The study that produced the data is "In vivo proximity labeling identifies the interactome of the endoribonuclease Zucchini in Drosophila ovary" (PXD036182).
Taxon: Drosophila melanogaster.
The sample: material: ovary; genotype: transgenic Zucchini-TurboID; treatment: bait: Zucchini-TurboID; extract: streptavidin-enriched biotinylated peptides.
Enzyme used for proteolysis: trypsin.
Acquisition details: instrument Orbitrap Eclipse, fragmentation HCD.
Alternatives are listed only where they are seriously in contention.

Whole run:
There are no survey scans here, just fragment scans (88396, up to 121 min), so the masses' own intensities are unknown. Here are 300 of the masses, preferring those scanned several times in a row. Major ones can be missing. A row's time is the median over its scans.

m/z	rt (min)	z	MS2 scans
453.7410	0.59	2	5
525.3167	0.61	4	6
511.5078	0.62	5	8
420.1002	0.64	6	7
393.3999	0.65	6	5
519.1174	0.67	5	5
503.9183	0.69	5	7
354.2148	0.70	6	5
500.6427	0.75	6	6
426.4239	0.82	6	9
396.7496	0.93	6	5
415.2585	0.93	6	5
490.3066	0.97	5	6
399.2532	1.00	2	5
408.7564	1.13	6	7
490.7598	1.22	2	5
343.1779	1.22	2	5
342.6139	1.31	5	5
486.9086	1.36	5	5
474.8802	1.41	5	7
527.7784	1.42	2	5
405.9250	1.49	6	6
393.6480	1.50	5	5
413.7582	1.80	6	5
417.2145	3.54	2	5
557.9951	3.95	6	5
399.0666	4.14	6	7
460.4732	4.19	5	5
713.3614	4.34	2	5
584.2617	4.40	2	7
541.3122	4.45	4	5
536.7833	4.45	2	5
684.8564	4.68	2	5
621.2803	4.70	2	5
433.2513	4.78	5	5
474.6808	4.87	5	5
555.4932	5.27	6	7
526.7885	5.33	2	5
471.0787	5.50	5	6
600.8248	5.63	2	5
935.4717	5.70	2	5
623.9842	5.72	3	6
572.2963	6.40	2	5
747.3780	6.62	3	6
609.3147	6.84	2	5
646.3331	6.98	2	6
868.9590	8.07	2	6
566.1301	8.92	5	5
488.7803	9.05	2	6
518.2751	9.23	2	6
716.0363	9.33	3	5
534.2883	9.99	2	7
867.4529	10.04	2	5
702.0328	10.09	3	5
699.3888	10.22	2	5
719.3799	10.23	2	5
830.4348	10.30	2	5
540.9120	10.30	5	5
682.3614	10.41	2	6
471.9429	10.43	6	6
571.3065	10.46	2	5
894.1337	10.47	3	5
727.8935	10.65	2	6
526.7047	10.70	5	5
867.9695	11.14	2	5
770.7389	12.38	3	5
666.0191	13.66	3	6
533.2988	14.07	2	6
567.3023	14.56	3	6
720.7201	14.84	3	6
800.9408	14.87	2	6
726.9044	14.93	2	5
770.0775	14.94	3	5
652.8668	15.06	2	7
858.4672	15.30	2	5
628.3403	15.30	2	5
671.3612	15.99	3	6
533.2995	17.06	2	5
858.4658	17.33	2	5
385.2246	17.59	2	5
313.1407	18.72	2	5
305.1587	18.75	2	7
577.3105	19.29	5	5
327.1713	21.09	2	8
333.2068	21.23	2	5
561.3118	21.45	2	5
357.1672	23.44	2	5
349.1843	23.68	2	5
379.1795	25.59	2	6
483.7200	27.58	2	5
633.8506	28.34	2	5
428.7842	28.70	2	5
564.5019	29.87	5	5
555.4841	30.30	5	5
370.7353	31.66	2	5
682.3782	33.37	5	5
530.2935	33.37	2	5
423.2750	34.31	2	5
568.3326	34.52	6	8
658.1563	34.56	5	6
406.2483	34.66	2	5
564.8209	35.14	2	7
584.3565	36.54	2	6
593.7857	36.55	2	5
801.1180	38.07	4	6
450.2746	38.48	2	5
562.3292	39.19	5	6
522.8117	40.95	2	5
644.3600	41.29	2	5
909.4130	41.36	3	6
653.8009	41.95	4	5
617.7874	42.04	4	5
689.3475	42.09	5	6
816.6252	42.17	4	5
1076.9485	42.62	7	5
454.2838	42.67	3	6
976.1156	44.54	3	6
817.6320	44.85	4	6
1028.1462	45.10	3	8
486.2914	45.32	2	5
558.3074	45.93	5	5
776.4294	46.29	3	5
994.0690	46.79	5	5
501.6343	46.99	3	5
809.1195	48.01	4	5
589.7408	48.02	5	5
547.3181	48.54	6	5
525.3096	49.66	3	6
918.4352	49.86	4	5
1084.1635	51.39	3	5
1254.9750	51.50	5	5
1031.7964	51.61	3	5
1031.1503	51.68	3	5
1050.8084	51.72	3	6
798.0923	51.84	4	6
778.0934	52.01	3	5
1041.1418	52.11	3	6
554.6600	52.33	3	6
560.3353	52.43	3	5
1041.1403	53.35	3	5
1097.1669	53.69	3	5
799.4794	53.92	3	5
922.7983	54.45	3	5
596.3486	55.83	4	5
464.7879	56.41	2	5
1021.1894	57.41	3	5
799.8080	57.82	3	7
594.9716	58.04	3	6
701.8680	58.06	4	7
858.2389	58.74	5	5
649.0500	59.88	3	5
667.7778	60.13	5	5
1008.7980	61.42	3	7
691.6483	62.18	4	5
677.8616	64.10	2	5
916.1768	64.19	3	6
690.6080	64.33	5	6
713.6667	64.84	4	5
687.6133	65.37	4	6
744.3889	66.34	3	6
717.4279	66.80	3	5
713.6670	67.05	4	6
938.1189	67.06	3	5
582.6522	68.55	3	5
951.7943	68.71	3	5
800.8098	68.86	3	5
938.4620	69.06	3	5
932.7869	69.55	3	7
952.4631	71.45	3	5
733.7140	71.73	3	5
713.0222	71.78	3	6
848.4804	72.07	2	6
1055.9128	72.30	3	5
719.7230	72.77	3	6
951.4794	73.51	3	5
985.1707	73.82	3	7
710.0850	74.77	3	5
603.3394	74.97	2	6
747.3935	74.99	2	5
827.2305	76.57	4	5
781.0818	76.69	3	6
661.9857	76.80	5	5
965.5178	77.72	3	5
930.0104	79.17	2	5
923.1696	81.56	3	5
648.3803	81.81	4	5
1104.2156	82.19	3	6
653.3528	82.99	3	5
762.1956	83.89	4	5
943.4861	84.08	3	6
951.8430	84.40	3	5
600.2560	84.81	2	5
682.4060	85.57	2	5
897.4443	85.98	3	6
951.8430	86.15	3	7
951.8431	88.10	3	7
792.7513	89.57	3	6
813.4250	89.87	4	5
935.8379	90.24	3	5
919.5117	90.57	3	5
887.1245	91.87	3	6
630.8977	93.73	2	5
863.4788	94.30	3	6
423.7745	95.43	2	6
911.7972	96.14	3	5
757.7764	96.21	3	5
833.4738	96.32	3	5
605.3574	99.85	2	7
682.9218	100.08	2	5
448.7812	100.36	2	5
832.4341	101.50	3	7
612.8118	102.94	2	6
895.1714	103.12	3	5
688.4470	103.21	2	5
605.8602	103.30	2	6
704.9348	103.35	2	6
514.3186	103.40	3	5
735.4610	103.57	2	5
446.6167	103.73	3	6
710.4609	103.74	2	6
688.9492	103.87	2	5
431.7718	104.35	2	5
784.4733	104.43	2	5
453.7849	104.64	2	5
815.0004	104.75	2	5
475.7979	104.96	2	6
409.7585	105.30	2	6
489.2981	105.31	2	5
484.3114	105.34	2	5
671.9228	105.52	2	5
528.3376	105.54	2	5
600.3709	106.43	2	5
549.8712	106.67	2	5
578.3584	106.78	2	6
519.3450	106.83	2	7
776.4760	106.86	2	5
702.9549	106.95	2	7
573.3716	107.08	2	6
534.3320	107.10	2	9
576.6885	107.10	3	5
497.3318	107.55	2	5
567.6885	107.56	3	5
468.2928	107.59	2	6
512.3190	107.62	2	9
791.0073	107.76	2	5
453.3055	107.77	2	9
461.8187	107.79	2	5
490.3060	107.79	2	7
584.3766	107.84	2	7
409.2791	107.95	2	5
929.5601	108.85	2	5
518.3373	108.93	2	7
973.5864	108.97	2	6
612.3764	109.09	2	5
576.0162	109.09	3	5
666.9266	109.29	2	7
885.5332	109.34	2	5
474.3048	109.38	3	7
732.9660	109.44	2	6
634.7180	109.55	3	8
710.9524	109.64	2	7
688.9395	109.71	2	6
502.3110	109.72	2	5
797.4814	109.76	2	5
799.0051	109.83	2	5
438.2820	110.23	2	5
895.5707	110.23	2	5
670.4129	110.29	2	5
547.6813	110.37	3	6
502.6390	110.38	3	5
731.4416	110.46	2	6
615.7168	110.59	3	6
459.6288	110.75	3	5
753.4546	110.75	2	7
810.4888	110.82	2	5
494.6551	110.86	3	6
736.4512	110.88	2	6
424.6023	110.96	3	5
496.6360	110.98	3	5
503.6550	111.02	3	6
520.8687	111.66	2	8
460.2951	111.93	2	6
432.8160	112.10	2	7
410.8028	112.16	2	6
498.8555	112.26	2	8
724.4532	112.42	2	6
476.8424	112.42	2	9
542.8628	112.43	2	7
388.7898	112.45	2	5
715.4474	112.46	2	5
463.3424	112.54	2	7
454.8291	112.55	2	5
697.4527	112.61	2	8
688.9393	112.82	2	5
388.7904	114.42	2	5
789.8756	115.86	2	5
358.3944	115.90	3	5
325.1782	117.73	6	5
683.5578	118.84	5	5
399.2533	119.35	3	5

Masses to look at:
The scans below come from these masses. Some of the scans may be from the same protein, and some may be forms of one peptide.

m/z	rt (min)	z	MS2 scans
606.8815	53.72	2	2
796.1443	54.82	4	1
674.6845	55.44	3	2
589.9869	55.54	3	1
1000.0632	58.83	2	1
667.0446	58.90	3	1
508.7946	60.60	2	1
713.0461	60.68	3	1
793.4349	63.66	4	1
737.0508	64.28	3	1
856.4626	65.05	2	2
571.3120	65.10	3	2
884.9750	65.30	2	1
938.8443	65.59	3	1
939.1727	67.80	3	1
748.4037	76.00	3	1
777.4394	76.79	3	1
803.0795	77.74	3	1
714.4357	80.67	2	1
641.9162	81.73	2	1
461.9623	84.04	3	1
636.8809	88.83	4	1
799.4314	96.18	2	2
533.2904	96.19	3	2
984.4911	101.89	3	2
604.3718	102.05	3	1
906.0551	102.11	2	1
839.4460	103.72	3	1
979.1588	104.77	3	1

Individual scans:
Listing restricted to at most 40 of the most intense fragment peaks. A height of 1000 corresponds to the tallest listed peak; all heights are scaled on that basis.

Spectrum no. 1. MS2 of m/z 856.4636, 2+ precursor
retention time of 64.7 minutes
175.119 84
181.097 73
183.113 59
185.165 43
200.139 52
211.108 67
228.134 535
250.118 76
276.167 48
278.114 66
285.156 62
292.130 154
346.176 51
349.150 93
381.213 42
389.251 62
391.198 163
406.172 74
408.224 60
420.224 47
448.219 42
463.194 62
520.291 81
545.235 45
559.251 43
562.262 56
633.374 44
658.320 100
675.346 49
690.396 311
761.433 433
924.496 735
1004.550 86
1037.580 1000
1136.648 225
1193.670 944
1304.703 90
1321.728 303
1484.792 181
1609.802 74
Assigned peaks: 175.12: y1, 200.14: a2, 211.11: b2-17, 228.13: b2, 250.12: internal NY-28, 276.17: y2, 278.11: internal NY, 285.16: internal QGV, 292.13: internal YQ, 349.15: internal YQG, 389.25: y3, 391.20: b3, 406.17: internal NYQ, 448.22: internal YQGV, 463.19: internal NYQG, 520.29: y4, 559.25: b5-17, 633.37: y5, 658.32: b6-17, 675.35: b6, 690.40: y6, 761.43: y7, 924.50: y8, 1037.58: y9, 1136.65: y10, 1193.67: y11, 1304.70: y12-17, 1321.73: y12, 1484.79: y13
Suggested sequence: INYQGVLYAGLMLTR (prob. 0.99)
Source protein: Trifunctional purine biosynthetic protein adenosine-3 (Gart, P00967)

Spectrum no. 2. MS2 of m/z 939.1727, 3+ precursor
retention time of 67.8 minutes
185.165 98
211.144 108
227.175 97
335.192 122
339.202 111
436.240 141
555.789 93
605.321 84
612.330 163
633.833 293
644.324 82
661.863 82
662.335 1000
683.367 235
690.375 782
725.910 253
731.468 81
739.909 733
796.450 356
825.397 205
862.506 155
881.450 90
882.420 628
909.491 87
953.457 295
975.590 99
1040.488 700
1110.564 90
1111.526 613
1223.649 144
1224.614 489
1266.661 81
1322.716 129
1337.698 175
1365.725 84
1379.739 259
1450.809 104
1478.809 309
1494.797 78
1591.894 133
Assigned peaks: 211.14: b2, 227.18: internal IL, 335.19: y3, 339.20: internal PLQ, 436.24: y4, 612.33: b11^2+, 644.32: y6-18, 661.86: b12^2+, 662.34: y6, 690.38: b13^2+, 739.91: b14^2+, 796.45: b15^2+, 825.40: y7, 882.42: y8, 909.49: b7, 953.46: y9, 1040.49: y10, 1111.53: y11, 1223.65: b11, 1224.61: y12, 1322.72: b12, 1337.70: y13, 1379.74: b13, 1450.81: a14, 1478.81: b14, 1591.89: b15
Suggested sequence: IPLQWRN[+0.9840]GVSAVGVILASAGYPETSTK (prob. 0.85) / IPLQ[+0.9840]WRNGVSAVGVILASAGYPETSTK (prob. 0.10)
Positional isomers that this scan does not fully resolve.
Source protein: Trifunctional purine biosynthetic protein adenosine-3 (Gart, P00967)

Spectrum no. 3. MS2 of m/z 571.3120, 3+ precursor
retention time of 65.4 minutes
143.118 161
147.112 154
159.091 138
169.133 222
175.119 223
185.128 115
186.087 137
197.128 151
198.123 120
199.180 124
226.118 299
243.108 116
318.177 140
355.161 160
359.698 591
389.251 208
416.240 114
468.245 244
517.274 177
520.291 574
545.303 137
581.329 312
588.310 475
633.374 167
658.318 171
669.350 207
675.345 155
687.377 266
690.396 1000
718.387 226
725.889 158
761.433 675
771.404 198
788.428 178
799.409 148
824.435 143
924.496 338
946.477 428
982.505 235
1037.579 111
The same neutral mass as scan 1, in a different charge state. Shared peaks include that scan's y1, y3, y4, y5, y6, y7, y8 and y9.
Assigned peaks: 175.12: y1, 186.09: internal QG, 389.25: y3, 520.29: y4, 633.37: y5, 658.32: b6-17, 675.35: b6, 690.40: y6, 761.43: y7, 771.40: b7-17, 788.43: b7, 924.50: y8, 1037.58: y9
Suggested sequence: INYQGVLYAGLMLTR (prob. 0.99)
Source protein: Trifunctional purine biosynthetic protein adenosine-3 (Gart, P00967)

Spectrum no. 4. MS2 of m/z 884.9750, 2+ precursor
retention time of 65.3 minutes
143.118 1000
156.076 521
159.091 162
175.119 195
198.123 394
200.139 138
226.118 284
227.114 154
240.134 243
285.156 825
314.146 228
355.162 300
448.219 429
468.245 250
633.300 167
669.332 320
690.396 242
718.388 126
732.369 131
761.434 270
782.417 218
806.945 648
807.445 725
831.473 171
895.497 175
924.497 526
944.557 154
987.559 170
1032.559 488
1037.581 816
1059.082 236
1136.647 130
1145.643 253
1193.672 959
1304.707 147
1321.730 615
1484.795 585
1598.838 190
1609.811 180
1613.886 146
Compared with scan 3, this peptide measures about 57.02 Da heavier. Recurring here: scan 3's y1, y6, y7, y8 and y9. Shifted by that mass: scan 3's b6 to 732.37.
Assigned peaks: 143.12: a1, 175.12: y1, 285.16: b2, 448.22: b3, 633.30: b5, 690.40: y6, 732.37: b6, 761.43: y7, 924.50: y8, 1037.58: y9, 1136.65: y10, 1193.67: y11, 1304.71: y12-17, 1321.73: y12, 1484.80: y13, 1598.84: y14
Suggested sequence: [+57.0215]-INYQGVLYAGLMLTR (prob. 0.85)
Source protein: Trifunctional purine biosynthetic protein adenosine-3 (Gart, P00967)

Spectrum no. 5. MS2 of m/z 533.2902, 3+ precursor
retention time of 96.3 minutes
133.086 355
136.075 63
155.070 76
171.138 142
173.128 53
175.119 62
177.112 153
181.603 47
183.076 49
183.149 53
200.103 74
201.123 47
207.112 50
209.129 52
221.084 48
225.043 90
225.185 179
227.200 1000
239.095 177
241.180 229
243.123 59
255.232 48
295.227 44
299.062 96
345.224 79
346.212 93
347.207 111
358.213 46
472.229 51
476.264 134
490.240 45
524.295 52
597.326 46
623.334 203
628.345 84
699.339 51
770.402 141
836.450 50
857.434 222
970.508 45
Assigned peaks: 175.12: y1, 183.08: b2-17, 200.10: b2, 345.22: y3, 358.21: internal PLF, 476.26: y4, 623.33: y5, 628.35: b6, 770.40: y6, 857.43: y7
Suggested sequence: AQAPLFISFFMGLR (prob. 0.99)
Source protein: BcDNA.GH02220 (OXA1L, Q9Y171)

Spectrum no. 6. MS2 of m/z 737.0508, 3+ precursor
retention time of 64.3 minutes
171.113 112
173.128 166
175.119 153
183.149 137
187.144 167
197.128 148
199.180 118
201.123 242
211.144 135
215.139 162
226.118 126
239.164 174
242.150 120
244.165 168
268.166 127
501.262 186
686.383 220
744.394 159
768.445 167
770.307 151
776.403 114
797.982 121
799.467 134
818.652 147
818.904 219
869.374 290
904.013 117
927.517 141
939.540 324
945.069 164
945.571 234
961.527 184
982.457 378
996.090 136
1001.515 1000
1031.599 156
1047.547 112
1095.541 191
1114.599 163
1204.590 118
Assigned peaks: 175.12: y1, 501.26: y8^2+, 770.31: b7, 776.40: y6, 869.37: b8, 982.46: b9, 1001.52: y8, 1095.54: b10, 1114.60: y9
Suggested sequence: HNC[+57.0215]GIGMVLILPQSSQLWR (prob. 0.90)
Source protein: Trifunctional purine biosynthetic protein adenosine-3 (Gart, P00967)

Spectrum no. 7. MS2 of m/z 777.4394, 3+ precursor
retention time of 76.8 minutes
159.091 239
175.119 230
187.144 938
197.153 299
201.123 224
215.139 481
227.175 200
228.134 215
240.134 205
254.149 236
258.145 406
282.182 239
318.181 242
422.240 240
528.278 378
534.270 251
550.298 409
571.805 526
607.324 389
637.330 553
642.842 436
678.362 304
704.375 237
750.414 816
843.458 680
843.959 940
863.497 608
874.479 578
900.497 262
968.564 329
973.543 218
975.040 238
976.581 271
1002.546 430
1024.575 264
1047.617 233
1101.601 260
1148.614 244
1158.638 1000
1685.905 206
Assigned peaks: 159.09: W immonium, 175.12: y1, 187.14: a2, 215.14: b2, 318.18: internal LGF, 528.28: internal PSNTK, 843.46: y14^2+, 843.96: y14^2+ M+1, 973.54: y16^2+, 1158.64: y9, 1685.91: y14
Suggested sequence: TLLGFIPSNTKPFNVVQWLR (prob. 0.90)
Source protein: Rough deal (rod, Q9V9W7)

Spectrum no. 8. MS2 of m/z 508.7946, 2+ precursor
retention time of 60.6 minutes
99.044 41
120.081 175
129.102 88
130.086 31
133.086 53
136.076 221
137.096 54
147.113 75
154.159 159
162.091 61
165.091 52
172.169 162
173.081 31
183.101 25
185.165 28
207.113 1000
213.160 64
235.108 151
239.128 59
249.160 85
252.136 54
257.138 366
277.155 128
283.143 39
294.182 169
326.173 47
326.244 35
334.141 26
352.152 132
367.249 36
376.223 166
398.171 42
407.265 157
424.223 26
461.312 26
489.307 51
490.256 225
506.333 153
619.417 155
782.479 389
Assigned peaks: 120.08: F immonium, 129.10: y1-18, 130.09: y1-17, 136.08: Y immonium, 147.11: y1, 185.17: internal IV-28, 207.11: a2, 213.16: internal IV, 235.11: b2, 277.16: y2-17, 294.18: y2, 326.24: internal IVL, 376.22: internal YIV, 398.17: b3, 407.27: y3, 424.22: internal FYI, 489.31: y4-17, 506.33: y4, 619.42: y5, 782.48: y6
Suggested sequence: SFYIVLFK (prob. 0.99)
Source protein: BcDNA.GH11023 (Nulp1, Q9Y109)

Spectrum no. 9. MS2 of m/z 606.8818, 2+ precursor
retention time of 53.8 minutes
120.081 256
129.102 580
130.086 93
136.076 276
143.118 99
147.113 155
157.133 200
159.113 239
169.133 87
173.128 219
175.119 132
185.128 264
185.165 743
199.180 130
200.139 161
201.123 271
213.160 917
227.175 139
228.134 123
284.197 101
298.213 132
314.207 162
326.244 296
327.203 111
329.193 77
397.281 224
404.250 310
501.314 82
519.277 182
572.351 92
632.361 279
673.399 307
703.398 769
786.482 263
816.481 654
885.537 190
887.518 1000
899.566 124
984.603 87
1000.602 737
Assigned peaks: 129.10: y1-18, 130.09: y1-17, 147.11: y1, 157.13: internal IA-28, 173.13: internal SL-28, 185.13: internal IA, 185.17: a2, 199.18: internal LI-28, 201.12: internal SL, 213.16: b2, 227.18: internal LI, 298.21: internal LIA, 326.24: b3, 397.28: b4, 404.25: y4, 519.28: y5, 632.36: y6, 703.40: y7, 816.48: y8, 887.52: y9, 1000.60: y10
Suggested sequence: VLIAIALDGSLK (prob. 0.99)
Source protein: Trifunctional purine biosynthetic protein adenosine-3 (Gart, P00967)

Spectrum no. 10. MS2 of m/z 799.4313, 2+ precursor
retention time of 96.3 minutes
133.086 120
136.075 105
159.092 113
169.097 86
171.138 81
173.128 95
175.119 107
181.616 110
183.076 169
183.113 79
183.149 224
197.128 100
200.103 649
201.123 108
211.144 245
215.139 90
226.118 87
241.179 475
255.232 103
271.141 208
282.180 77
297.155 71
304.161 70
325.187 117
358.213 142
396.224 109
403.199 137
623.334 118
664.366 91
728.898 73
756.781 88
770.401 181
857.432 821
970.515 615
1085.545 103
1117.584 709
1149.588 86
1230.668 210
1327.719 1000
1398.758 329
Same neutral mass as scan 5, at another charge and at about the same time. The peaks in common include scan 5's b2, y1, y5, y6 and y7.
Assigned peaks: 169.10: internal AP, 173.13: internal IS-28, 175.12: y1, 183.08: b2-17, 183.11: internal IS-18, 183.15: internal PL-28, 200.10: b2, 201.12: internal IS, 211.14: internal PL, 271.14: b3, 282.18: internal APL, 297.16: internal QAP, 358.21: internal PLF, 623.33: y5, 664.37: y11^2+, 770.40: y6, 857.43: y7, 970.52: y8, 1117.58: y9, 1230.67: y10, 1327.72: y11, 1398.76: y12
Suggested sequence: AQAPLFISFFMGLR (prob. 0.99)
Source protein: BcDNA.GH02220 (OXA1L, Q9Y171)

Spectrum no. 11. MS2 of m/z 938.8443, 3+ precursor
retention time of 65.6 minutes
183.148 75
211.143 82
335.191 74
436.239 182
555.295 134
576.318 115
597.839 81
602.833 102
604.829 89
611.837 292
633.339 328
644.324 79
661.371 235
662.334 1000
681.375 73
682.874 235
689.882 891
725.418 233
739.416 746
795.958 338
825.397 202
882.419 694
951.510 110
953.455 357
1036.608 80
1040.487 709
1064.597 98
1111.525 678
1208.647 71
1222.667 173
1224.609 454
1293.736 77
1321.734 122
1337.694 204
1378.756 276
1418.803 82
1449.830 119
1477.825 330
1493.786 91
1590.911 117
Compared with scan 2, this peptide measures about 0.99 Da lighter. Recurring here: scan 2's y6, y7, y8, y9, y10, y11, y12 and y13. Shifted by that mass, divided by the ion's charge: that scan's b11 to 1222.67, b11^2+ to 611.84, b12 to 1321.73, b12^2+ to 661.37, b13 to 1378.76.
Assigned peaks: 183.15: a2, 211.14: b2, 335.19: y3, 436.24: y4, 576.32: b10^2+, 602.83: b11-18^2+, 611.84: b11^2+, 644.32: y6-18, 661.37: b12^2+, 662.33: y6, 681.38: b13-17^2+, 689.88: b13^2+, 739.42: b14^2+, 795.96: b15^2+, 825.40: y7, 882.42: y8, 953.46: y9, 1036.61: a9, 1040.49: y10, 1064.60: b9, 1111.53: y11, 1222.67: b11, 1224.61: y12, 1293.74: a12, 1321.73: b12, 1337.69: y13, 1378.76: b13, 1449.83: a14, 1477.83: b14, 1493.79: y15, 1590.91: b15
Suggested sequence: IPLQWRNGVSAVGVILASAGYPETSTK (prob. 0.99)
Source protein: Trifunctional purine biosynthetic protein adenosine-3 (Gart, P00967)

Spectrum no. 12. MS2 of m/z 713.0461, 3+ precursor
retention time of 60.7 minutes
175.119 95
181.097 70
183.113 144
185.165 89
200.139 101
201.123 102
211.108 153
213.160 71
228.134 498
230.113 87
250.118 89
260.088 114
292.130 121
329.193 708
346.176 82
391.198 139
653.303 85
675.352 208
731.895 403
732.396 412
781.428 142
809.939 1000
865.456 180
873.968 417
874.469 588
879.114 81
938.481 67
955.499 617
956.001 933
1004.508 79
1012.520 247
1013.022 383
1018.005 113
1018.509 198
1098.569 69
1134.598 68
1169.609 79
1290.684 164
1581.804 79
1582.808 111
Compared with scan 1, this peptide measures about 425.20 Da heavier. The peaks in common include scan 1's b2, b3, b6 and y1.
Assigned peaks: 175.12: y1, 185.17: internal VL-28, 200.14: a2, 211.11: b2-17, 213.16: internal VL, 228.13: b2, 292.13: internal YQ, 329.19: y3, 391.20: b3, 675.35: b6, 731.90: y13^2+, 732.40: y13^2+ M+1, 781.43: y14^2+, 809.94: y15^2+, 865.46: y16-17^2+, 873.97: y16^2+, 874.47: y16^2+ M+1, 955.50: y17^2+, 956.00: y17^2+ M+1, 1012.52: y18^2+, 1013.02: y18^2+ M+1, 1098.57: y10-17, 1169.61: y11-17
Suggested sequence: INYQGVLYAGLMLTRDGPR (prob. 0.90)
Source protein: Trifunctional purine biosynthetic protein adenosine-3 (Gart, P00967)

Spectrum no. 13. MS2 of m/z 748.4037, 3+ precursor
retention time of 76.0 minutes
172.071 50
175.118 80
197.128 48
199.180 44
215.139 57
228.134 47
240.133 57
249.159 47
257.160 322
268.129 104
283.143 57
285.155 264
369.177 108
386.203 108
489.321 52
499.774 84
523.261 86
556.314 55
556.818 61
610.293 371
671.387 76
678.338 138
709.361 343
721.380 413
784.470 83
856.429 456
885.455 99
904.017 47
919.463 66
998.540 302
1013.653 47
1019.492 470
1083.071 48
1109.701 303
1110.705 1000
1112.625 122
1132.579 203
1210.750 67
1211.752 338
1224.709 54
Assigned peaks: 175.12: y1, 499.77: b9^2+, 523.26: y4, 556.31: b10^2+, 556.82: b10^2+ M+1, 610.29: y5, 671.39: internal PNKAFL, 709.36: y6, 856.43: y7, 885.46: b8, 998.54: b9, 1019.49: y8, 1132.58: y9, 1224.71: b11
Suggested sequence: VNNPNKAFLILYFVSNYAR (prob. 0.99)
Source protein: Rough deal (rod, Q9V9W7)

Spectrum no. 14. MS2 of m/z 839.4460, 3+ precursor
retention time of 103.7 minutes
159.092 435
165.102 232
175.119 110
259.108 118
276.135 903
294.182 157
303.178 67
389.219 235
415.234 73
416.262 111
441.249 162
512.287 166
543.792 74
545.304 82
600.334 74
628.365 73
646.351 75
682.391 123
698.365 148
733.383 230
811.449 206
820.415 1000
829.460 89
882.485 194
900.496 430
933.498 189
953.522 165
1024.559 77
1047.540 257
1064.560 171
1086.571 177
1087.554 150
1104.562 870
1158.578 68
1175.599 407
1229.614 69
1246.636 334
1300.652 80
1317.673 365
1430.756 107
Assigned peaks: 159.09: W immonium, 175.12: y1, 259.11: b2-17, 276.14: b2, 294.18: internal PPV, 303.18: y2, 389.22: b3, 415.23: internal PVFA, 416.26: y3, 441.25: internal PPVF, 512.29: internal PPVFA, 545.30: y4, 646.35: y5, 682.39: b6, 698.37: internal PPVFAW, 733.38: y6, 811.45: b7-18, 820.42: y7, 829.46: b7, 882.49: b8-18, 900.50: b8, 933.50: y8, 1047.54: y9, 1064.56: y20^2+, 1086.57: b9, 1104.56: y10, 1158.58: y11-17, 1175.60: y11, 1229.61: y12-17, 1246.64: y12, 1300.65: y13-17, 1317.67: y13, 1430.76: y14
Suggested sequence: FQLPPVFAWLAAAGNISSTELQR (prob. 0.99)
Source protein: Trifunctional purine biosynthetic protein adenosine-3 (Gart, P00967)

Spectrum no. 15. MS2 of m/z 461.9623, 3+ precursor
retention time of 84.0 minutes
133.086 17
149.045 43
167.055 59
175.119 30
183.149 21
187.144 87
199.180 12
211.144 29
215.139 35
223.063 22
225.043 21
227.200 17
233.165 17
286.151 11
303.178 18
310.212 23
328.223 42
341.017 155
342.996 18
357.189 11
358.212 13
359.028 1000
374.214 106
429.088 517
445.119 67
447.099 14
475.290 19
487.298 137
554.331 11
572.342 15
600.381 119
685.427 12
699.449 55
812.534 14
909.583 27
Assigned peaks: 175.12: y1, 187.14: a2, 215.14: b2, 286.15: y2-17, 303.18: y2, 310.21: b3-18, 328.22: b3, 357.19: y3-17, 358.21: internal IFP, 374.21: y3, 475.29: b4, 487.30: y4, 554.33: b5-18, 572.34: b5, 600.38: y5, 685.43: b6, 699.45: y6, 812.53: y7, 909.58: y8
Suggested sequence: TIIFPLVILAQR (prob. 0.99)
Source protein: BcDNA.GH02220 (OXA1L, Q9Y171)

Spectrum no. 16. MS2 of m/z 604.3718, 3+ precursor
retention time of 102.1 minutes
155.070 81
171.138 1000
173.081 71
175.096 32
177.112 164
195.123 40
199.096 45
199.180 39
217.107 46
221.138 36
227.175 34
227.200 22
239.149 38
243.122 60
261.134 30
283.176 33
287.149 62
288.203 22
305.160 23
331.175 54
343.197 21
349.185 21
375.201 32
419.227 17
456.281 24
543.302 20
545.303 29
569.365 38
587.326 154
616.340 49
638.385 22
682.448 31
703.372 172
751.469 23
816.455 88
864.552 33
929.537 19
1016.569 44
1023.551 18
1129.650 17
Assigned peaks: 199.18: a2, 227.18: b2, 288.20: y2, 343.20: internal ITQ, 456.28: internal LITQ, 545.30: y4, 569.37: b5, 616.34: y5, 682.45: b6, 703.37: y6, 816.46: y7, 864.55: b8-18, 929.54: y8, 1016.57: y9, 1129.65: y10
Suggested sequence: ILITQILSILSAQELR (prob. 0.99)
Source protein: Rough deal (rod, Q9V9W7)

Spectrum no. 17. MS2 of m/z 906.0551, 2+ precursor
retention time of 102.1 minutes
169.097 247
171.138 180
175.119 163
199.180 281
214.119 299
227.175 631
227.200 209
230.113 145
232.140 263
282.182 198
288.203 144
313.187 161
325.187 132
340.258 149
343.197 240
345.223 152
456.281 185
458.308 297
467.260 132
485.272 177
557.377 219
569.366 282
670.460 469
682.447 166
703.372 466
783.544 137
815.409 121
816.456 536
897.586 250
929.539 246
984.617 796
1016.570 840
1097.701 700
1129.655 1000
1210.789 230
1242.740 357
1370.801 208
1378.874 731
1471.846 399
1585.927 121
The same neutral mass as scan 16, at another charge and at about the same time. The peaks in common include that scan's b5, b6, y2, y6, y7, y8, y9 and y10.
Assigned peaks: 175.12: y1, 199.18: a2, 227.18: b2, 230.11: internal TQ, 288.20: y2, 325.19: internal ITQ-18, 340.26: b3, 343.20: internal ITQ, 456.28: internal LITQ, 569.37: b5, 682.45: b6, 703.37: y6, 816.46: y7, 929.54: y8, 1016.57: y9, 1129.66: y10, 1242.74: y11, 1370.80: y12, 1471.85: y13
Suggested sequence: ILITQILSILSAQELR (prob. 0.99)
Source protein: Rough deal (rod, Q9V9W7)
Looks chimeric with: AAAVTAMAQFGASC[+57.0215]PALLSNILVLLGR, 3+, precursor 905.83. Ions: 214.12: b3, 232.14: y2, 313.19: b4, 345.22: y3, 458.31: y4, 485.27: b6, 557.38: y5, 670.46: y6, 783.54: y7, 815.41: b9, 897.59: y8, 984.62: y9, 1097.70: y10, 1210.79: y11, 1378.87: y13

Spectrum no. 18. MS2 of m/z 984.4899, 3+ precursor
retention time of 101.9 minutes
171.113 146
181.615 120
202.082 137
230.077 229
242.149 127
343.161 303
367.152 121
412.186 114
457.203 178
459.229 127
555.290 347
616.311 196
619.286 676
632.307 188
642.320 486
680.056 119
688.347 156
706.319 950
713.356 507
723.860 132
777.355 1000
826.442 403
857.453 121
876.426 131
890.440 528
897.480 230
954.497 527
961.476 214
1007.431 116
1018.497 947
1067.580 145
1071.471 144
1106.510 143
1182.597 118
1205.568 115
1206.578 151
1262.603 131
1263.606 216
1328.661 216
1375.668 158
Assigned peaks: 171.11: internal GL, 202.08: a2, 230.08: b2, 242.15: internal GLA, 343.16: b3, 457.20: b4, 555.29: y5-64, 619.29: y5, 642.32: y6-64, 706.32: y6, 713.36: y7-64, 777.36: y7, 826.44: y8-64, 890.44: y8, 897.48: y9-64, 954.50: y10-64, 961.48: y9, 1018.50: y10, 1067.58: y11-64, 1106.51: b10, 1205.57: b11, 1206.58: b11 M+1, 1262.60: b12, 1328.66: y13-64
Suggested sequence: NDLNSSTQFVVGLALC[+57.0215]TLGAIASPEM[+15.9949]AR (prob. 0.99)
Source protein: AP-1 complex subunit gamma (AP-1gamma, Q7KVR8)

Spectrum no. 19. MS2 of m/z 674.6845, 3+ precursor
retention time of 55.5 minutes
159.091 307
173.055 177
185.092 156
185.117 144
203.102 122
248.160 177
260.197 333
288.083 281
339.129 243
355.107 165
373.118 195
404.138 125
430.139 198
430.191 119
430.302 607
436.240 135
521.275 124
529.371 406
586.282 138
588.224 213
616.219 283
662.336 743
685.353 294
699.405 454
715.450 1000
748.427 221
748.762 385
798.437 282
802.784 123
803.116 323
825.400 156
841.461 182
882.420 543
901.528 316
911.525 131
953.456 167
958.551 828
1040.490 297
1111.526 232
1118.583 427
Compared with scan 2, the neutral mass is about 793.46 Da lighter. The peaks in common include scan 2's y4, y6, y7, y8, y9, y10 and y11. Shifted by that mass: that scan's b11 to 430.19 (b5 here), b13 to 586.28 (b7 here), b14 to 685.35 (b8 here), b15 to 798.44 (b9 here).
Assigned peaks: 173.06: b2, 248.16: y2, 430.19: b5, 436.24: y4, 586.28: b7, 662.34: y6, 685.35: b8, 798.44: b9, 825.40: y7, 882.42: y8, 911.53: b10, 953.46: y9, 1040.49: y10, 1111.53: y11
Suggested sequence: N[+0.9840]GVSAVGVILASAGYPETSTK (prob. 0.95)
Source protein: Trifunctional purine biosynthetic protein adenosine-3 (Gart, P00967)

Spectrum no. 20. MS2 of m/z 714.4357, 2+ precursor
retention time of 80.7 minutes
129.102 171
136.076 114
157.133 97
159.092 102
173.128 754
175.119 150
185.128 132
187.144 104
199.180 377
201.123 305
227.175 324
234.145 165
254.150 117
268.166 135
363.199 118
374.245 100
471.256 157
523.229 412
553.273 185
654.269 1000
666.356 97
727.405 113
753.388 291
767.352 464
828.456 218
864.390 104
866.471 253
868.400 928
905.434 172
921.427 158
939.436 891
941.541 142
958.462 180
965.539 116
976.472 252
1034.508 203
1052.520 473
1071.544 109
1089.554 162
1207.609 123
Assigned peaks: 175.12: y1, 199.18: a2, 227.18: b2, 374.25: b3, 727.41: y7, 828.46: y8, 941.54: y9
Suggested sequence: LLFLLTALEPAAR (prob. 0.90)
Source protein: Chaperone Ric-8 (ric8a, Q9W358)
Looks chimeric with: TVGNVFATDAILATIMC[+57.0215]STR, 3+, precursor 714.36. Ions: 201.12: b2, 363.20: y3, 471.26: b5, 523.23: y4, 654.27: y5, 767.35: y6, 868.40: y7, 905.43: b9, 939.44: y8, 976.47: b10, 1052.52: y9, 1089.55: b11

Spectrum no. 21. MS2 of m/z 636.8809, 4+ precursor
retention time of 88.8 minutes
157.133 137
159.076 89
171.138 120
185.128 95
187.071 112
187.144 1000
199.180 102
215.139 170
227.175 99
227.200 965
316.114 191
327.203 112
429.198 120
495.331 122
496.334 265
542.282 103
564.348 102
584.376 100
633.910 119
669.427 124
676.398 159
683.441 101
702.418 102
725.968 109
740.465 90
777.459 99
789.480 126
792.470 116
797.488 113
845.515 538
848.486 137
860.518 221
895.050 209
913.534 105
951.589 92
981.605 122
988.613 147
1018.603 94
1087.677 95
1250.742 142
Assigned peaks: 157.13: internal AL-28, 159.08: internal GE-28, 185.13: internal AL, 187.07: internal GE, 187.14: a2, 199.18: internal LL-28, 215.14: b2, 227.18: internal LL, 316.11: internal GEE, 327.20: internal PTK, 429.20: internal LGEE, 676.40: y6, 702.42: internal PTKIYV, 777.46: y21^3+, 789.48: y7, 845.52: y15^2+, 860.52: y8, 895.05: y16^2+, 951.59: y17^2+, 988.61: y9, 1087.68: y10, 1250.74: y11
Suggested sequence: TLGEELLVPTKIYVKALSTLLSR (prob. 0.90)
Source protein: Trifunctional purine biosynthetic protein adenosine-3 (Gart, P00967)

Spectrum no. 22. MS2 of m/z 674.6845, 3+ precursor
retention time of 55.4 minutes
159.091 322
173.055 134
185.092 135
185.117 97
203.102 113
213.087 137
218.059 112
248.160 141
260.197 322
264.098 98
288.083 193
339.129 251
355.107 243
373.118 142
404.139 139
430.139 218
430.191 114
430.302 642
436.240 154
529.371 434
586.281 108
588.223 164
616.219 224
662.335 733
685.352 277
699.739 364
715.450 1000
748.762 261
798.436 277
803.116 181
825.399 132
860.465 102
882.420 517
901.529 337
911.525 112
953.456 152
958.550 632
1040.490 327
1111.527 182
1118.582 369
The same precursor as scan 19 and at about the same time. The peaks in common include that scan's y2, y4, y6, y7, y8, y9, y10 and y11.
Assigned peaks: 173.06: b2, 248.16: y2, 430.19: b5, 436.24: y4, 586.28: b7, 662.34: y6, 685.35: b8, 798.44: b9, 825.40: y7, 882.42: y8, 911.53: b10, 953.46: y9, 1040.49: y10, 1111.53: y11
Suggested sequence: N[+0.9840]GVSAVGVILASAGYPETSTK (prob. 0.95)
Source protein: Trifunctional purine biosynthetic protein adenosine-3 (Gart, P00967)

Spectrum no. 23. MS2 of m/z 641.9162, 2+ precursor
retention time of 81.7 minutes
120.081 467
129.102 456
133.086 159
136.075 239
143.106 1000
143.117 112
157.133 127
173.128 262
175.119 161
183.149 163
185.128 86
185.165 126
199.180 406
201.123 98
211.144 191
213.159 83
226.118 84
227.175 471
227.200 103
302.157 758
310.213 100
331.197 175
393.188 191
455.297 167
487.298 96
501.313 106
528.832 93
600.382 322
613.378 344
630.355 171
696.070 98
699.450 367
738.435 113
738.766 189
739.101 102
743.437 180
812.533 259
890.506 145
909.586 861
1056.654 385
Compared with scan 15, the neutral mass is about 101.05 Da lighter. The peaks in common include scan 15's y1, y4, y5, y6, y7 and y8. Shifted by that mass: that scan's b3 to 227.18 (b2 here).
Assigned peaks: 120.08: F immonium, 157.13: internal LA-28, 175.12: y1, 183.15: internal PL-28, 185.13: internal LA, 185.17: internal LV-28, 199.18: a2, 211.14: internal PL, 213.16: internal LV, 227.18: b2, 310.21: internal PLV, 455.30: y8^2+, 487.30: y4, 528.83: y9^2+, 600.38: y5, 699.45: y6, 812.53: y7, 909.59: y8, 1056.65: y9
Suggested sequence: IIFPLVILAQR (prob. 0.99)
Source protein: BcDNA.GH02220 (OXA1L, Q9Y171)

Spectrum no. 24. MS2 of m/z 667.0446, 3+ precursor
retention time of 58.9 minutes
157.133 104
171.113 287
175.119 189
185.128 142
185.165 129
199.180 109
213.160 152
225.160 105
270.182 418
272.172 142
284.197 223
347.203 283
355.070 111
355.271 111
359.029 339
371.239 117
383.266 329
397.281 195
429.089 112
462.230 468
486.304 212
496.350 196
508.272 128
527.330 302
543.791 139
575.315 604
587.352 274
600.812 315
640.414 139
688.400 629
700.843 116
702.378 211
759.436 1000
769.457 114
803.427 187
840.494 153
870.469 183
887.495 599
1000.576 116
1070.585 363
Assigned peaks: 157.13: internal AL-28, 171.11: b2, 175.12: y1, 185.13: internal AL, 185.17: internal VL-28, 213.16: internal VL, 270.18: b3, 284.20: internal AVL, 347.20: y3, 355.27: a4, 383.27: b4, 397.28: internal AVLI, 462.23: y4, 496.35: b5, 575.32: y5, 688.40: y6, 759.44: y7, 870.47: y8-17, 887.50: y8, 1000.58: y9
Suggested sequence: VAVLISGTGSNLQALIDATR (prob. 0.99)
Source protein: Trifunctional purine biosynthetic protein adenosine-3 (Gart, P00967)

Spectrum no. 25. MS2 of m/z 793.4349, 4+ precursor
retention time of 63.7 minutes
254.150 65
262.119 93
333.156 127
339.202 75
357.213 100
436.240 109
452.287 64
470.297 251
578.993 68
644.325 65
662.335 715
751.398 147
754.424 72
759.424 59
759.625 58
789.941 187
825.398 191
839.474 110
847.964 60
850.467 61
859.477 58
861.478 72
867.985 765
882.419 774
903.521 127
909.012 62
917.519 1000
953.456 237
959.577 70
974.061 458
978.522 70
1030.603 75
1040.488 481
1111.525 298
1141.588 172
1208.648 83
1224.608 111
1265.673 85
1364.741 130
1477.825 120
Relative to scan 11, this peptide measures about 356.20 Da heavier. Shared peaks include that scan's y4, y6, y7, y8, y9, y10, y11 and y12. Moved by the same mass, divided by the ion's charge: scan 11's b10^2+ to 754.42 (b13^2+ here), b11^2+ to 789.94 (b14^2+ here), b12^2+ to 839.47 (b15^2+ here), b13^2+ to 867.99 (b16^2+ here), b14^2+ to 917.52 (b17^2+ here).
Assigned peaks: 339.20: b3-18, 357.21: b3, 436.24: y4, 452.29: b4-18, 470.30: b4, 578.99: b16^3+, 644.33: y6-18, 662.34: y6, 754.42: b13^2+, 789.94: b14^2+, 825.40: y7, 839.47: b15^2+, 859.48: b16-17^2+, 867.99: b16^2+, 882.42: y8, 909.01: b17-17^2+, 917.52: b17^2+, 953.46: y9, 974.06: b18^2+, 1030.60: b19^2+, 1040.49: y10, 1111.53: y11, 1224.61: y12
Suggested sequence: LDKIPLQWRNGVSAVGVILASAGYPETSTK (prob. 0.99)
Source protein: Trifunctional purine biosynthetic protein adenosine-3 (Gart, P00967)

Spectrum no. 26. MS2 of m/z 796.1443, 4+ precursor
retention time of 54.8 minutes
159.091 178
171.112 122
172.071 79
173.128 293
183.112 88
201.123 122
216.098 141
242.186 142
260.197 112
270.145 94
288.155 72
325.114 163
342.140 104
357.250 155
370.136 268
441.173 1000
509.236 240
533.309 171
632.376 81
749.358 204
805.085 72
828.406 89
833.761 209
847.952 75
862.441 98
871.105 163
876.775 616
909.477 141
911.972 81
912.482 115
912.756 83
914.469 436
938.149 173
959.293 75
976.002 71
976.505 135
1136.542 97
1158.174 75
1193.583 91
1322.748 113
Assigned peaks: 172.07: internal GN, 242.19: y2-18, 260.20: y2, 342.14: a4, 357.25: y3, 370.14: b4, 441.17: b5, 833.76: y21^3+, 876.78: y22^3+, 911.97: y15^2+, 912.48: y15^2+ M+1, 914.47: y23^3+, 938.15: y24^3+, 976.00: y16^2+, 976.51: y16^2+ M+1
Suggested sequence: [-17.0265]-QSGNAIESARYAQEMMLFMREKGVNPLK (prob. 0.90)
Source protein: BcDNA.GH02220 (OXA1L, Q9Y171)

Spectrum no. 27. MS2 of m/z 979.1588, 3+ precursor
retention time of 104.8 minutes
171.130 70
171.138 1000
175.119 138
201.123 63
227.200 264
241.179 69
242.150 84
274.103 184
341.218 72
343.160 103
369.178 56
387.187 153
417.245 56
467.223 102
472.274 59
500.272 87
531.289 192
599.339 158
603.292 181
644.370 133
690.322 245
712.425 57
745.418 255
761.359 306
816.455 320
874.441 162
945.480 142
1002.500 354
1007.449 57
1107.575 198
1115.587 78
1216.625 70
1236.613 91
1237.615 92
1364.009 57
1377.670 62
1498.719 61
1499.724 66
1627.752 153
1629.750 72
Against scan 18, this peptide measures about 15.99 Da lighter. Shared peaks include that scan's b3. Shifted by that mass: scan 18's y5 to 603.29, y6 to 690.32, y7 to 761.36, y8 to 874.44, y9 to 945.48.
Assigned peaks: 175.12: y1, 242.15: internal GLA, 341.22: internal VGLA, 343.16: b3, 603.29: y5, 690.32: y6, 761.36: y7, 874.44: y8, 945.48: y9, 1002.50: y10, 1007.45: b9, 1115.59: y11, 1216.63: y12
Suggested sequence: NDLNSSTQFVVGLALC[+57.0215]TLGAIASPEMAR (prob. 0.90)
Source protein: AP-1 complex subunit gamma (AP-1gamma, Q7KVR8)

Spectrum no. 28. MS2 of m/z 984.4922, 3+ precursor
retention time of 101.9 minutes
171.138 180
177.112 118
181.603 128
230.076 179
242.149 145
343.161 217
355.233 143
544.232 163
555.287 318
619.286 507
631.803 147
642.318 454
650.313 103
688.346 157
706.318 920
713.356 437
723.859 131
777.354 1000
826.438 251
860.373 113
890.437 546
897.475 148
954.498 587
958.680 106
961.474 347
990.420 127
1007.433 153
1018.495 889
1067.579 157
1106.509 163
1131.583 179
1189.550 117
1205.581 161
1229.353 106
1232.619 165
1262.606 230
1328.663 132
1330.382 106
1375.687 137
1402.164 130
Same precursor as scan 18 and at about the same time. Shared peaks include scan 18's b11, b12, y5, y6, y7, y8, y9 and y10.
Assigned peaks: 230.08: b2, 242.15: internal GLA, 343.16: b3, 355.23: internal GLAL, 544.23: b5, 555.29: y5-64, 619.29: y5, 642.32: y6-64, 706.32: y6, 713.36: y7-64, 777.35: y7, 826.44: y8-64, 860.37: b8, 890.44: y8, 897.48: y9-64, 954.50: y10-64, 961.47: y9, 990.42: b9-17, 1007.43: b9, 1018.50: y10, 1067.58: y11-64, 1106.51: b10, 1131.58: y11, 1205.58: b11, 1232.62: y12, 1262.61: b12, 1328.66: y13-64, 1375.69: b13
Suggested sequence: NDLNSSTQFVVGLALC[+57.0215]TLGAIASPEM[+15.9949]AR (prob. 0.99)
Source protein: AP-1 complex subunit gamma (AP-1gamma, Q7KVR8)

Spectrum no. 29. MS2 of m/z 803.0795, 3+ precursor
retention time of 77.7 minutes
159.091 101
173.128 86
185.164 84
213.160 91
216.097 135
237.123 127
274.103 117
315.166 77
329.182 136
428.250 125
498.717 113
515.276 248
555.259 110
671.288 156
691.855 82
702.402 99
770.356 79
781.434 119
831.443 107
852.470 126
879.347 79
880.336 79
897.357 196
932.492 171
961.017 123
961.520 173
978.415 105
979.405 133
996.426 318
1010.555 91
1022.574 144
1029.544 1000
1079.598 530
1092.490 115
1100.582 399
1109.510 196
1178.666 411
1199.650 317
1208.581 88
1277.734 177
Assigned peaks: 185.16: internal VL-28, 213.16: internal VL, 237.12: a2, 515.28: y9^2+, 671.29: internal PTEVED, 702.40: y6, 831.44: y7, 879.35: b8-18, 880.34: b8-17, 897.36: b8, 932.49: y8, 978.42: b9-18, 979.41: b9-17, 996.43: b9, 1029.54: y9, 1092.49: b10-17, 1100.58: y10, 1109.51: b10, 1199.65: y11, 1208.58: b11
Suggested sequence: TYNC[+57.0215]GLGMVLVVAPTEVEDVLK (prob. 0.90)
Source protein: Trifunctional purine biosynthetic protein adenosine-3 (Gart, P00967)
Looks chimeric with: SGAIVVGGLAGFIFAAR, 2+, precursor 803.46. Ions: 216.10: b3, 329.18: b4, 428.25: b5, 781.43: y7, 852.47: y8, 1022.57: y10, 1079.60: y11, 1178.67: y12, 1277.73: y13

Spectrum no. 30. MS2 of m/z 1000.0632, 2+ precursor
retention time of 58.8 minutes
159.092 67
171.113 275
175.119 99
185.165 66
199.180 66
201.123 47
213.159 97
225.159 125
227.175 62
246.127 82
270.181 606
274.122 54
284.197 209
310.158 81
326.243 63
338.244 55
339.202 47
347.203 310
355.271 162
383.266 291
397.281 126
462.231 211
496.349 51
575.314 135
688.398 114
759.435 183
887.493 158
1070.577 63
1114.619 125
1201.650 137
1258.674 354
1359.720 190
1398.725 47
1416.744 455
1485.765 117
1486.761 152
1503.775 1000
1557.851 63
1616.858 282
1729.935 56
Same neutral mass as scan 24, at another charge and at about the same time. Recurring here: scan 24's b5, y1, y3, y4, y5, y6, y7 and y8.
Assigned peaks: 171.11: b2, 175.12: y1, 185.17: internal VL-28, 199.18: internal LI-28, 201.12: internal IS, 213.16: internal VL, 227.18: internal LI, 270.18: b3, 284.20: internal AVL, 326.24: internal VLI, 347.20: y3, 355.27: a4, 383.27: b4, 397.28: internal AVLI, 462.23: y4, 496.35: b5, 575.31: y5, 688.40: y6, 759.44: y7, 887.49: y8, 1114.62: y10, 1201.65: y11, 1258.67: y12, 1359.72: y13, 1398.73: y14-18, 1416.74: y14, 1485.77: y15-18, 1486.76: y15-17, 1503.78: y15, 1616.86: y16, 1729.94: y17
Suggested sequence: VAVLISGTGSNLQALIDATR (prob. 0.99)
Source protein: Trifunctional purine biosynthetic protein adenosine-3 (Gart, P00967)

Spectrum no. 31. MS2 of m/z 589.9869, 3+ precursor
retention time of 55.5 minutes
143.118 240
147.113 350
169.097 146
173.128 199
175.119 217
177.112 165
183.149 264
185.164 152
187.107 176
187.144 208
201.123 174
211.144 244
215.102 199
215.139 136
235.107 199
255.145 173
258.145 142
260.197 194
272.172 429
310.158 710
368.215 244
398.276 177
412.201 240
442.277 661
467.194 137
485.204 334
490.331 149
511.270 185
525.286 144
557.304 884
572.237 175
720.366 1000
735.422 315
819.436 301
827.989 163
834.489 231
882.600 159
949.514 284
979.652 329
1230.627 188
Assigned peaks: 175.12: y1, 183.15: internal PL-28, 187.11: a2, 211.14: internal PL, 215.10: b2, 255.15: y2-17, 272.17: y2, 412.20: internal GK[+226.0776], 442.28: y4, 511.27: internal GK[+226.0776]V, 525.29: internal LGK[+226.0776], 557.30: y5, 720.37: y6, 735.42: internal PLLGK[+226.0776], 819.44: y7, 834.49: internal PLLGK[+226.0776]V, 949.51: b7, 1230.63: y9
Suggested sequence: VDPLLGK[+226.0776]VYDAVPR (prob. 0.90)
Source protein: BcDNA.GH11023 (Nulp1, Q9Y109)

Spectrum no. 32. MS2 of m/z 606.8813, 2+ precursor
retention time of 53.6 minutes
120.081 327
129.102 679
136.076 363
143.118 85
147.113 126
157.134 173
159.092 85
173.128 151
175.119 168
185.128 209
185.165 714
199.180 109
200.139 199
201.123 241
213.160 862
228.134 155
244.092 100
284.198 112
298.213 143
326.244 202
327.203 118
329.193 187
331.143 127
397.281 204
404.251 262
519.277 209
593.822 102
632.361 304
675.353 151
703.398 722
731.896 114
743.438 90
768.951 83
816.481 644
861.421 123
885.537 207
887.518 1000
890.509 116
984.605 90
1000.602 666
Same precursor as scan 9 and at about the same time. Recurring here: scan 9's y1, y4, y5, y6, y7, y8, y9 and y10.
Assigned peaks: 129.10: y1-18, 147.11: y1, 157.13: internal IA-28, 173.13: internal SL-28, 185.13: internal IA, 185.17: a2, 201.12: internal SL, 213.16: b2, 298.21: internal LIA, 326.24: b3, 397.28: b4, 404.25: y4, 519.28: y5, 632.36: y6, 703.40: y7, 816.48: y8, 887.52: y9, 1000.60: y10
Suggested sequence: VLIAIALDGSLK (prob. 0.99)
Source protein: Trifunctional purine biosynthetic protein adenosine-3 (Gart, P00967)

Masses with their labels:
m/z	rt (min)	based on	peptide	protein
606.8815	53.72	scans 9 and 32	VLIAIALDGSLK	Gart
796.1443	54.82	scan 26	[-17.0265]-QSGNAIESARYAQEMMLFMREKGVNPLK	OXA1L
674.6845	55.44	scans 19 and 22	N[+0.9840]GVSAVGVILASAGYPETSTK	Gart
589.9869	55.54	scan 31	VDPLLGK[+226.0776]VYDAVPR	Nulp1
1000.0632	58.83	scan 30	VAVLISGTGSNLQALIDATR	Gart
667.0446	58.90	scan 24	VAVLISGTGSNLQALIDATR	Gart
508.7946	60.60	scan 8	SFYIVLFK	Nulp1
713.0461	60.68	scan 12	INYQGVLYAGLMLTRDGPR	Gart
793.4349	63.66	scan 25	LDKIPLQWRNGVSAVGVILASAGYPETSTK	Gart
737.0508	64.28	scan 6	HNC[+57.0215]GIGMVLILPQSSQLWR	Gart
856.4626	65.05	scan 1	INYQGVLYAGLMLTR	Gart
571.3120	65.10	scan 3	INYQGVLYAGLMLTR	Gart
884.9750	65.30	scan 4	[+57.0215]-INYQGVLYAGLMLTR	Gart
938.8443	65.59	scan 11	IPLQWRNGVSAVGVILASAGYPETSTK	Gart
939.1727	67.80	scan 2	IPLQWRN[+0.9840]GVSAVGVILASAGYPETSTK (site uncertain)	Gart
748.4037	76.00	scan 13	VNNPNKAFLILYFVSNYAR	rod
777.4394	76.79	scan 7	TLLGFIPSNTKPFNVVQWLR	rod
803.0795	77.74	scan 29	TYNC[+57.0215]GLGMVLVVAPTEVEDVLK	Gart
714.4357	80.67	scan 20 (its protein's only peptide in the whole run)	LLFLLTALEPAAR	ric8a (rests on one peptide)
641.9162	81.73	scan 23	IIFPLVILAQR	OXA1L
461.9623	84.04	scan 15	TIIFPLVILAQR	OXA1L
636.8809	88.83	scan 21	TLGEELLVPTKIYVKALSTLLSR	Gart
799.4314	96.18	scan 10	AQAPLFISFFMGLR	OXA1L
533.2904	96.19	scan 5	AQAPLFISFFMGLR	OXA1L
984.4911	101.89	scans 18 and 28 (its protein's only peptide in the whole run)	NDLNSSTQFVVGLALC[+57.0215]TLGAIASPEM[+15.9949]AR	AP-1gamma (rests on one peptide)
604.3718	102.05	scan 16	ILITQILSILSAQELR	rod
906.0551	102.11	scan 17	ILITQILSILSAQELR	rod
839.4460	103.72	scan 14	FQLPPVFAWLAAAGNISSTELQR	Gart
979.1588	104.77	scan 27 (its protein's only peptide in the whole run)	NDLNSSTQFVVGLALC[+57.0215]TLGAIASPEMAR	AP-1gamma (rests on one peptide)

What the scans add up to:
- Scans 1, 2, 3, 4, 6, 9, 11, 12, 14, 19, 21, 22, 24, 25, 29, 30 and 32: 11 peptides of Trifunctional purine biosynthetic protein adenosine-3 (Gart, P00967). These scans cover residues 270-288, 324-353, 390-401, 740-758, 1005-1027, 1064-1108 and 1156-1175 of its 1353 residues.
- Scans 5, 10, 15, 23 and 26: 4 peptides of BcDNA.GH02220 (OXA1L, Q9Y171). These scans cover residues 165-176, 200-227 and 234-247 of its 441 residues.
- Scans 7, 13, 16 and 17: 3 peptides of Rough deal (rod, Q9V9W7). These scans cover residues 555-574, 1414-1429 and 1642-1660 of its 2089 residues.
- Scans 8 and 31: 2 peptides of BcDNA.GH11023 (Nulp1, Q9Y109). These scans cover residues 120-133 and 330-337 of its 702 residues.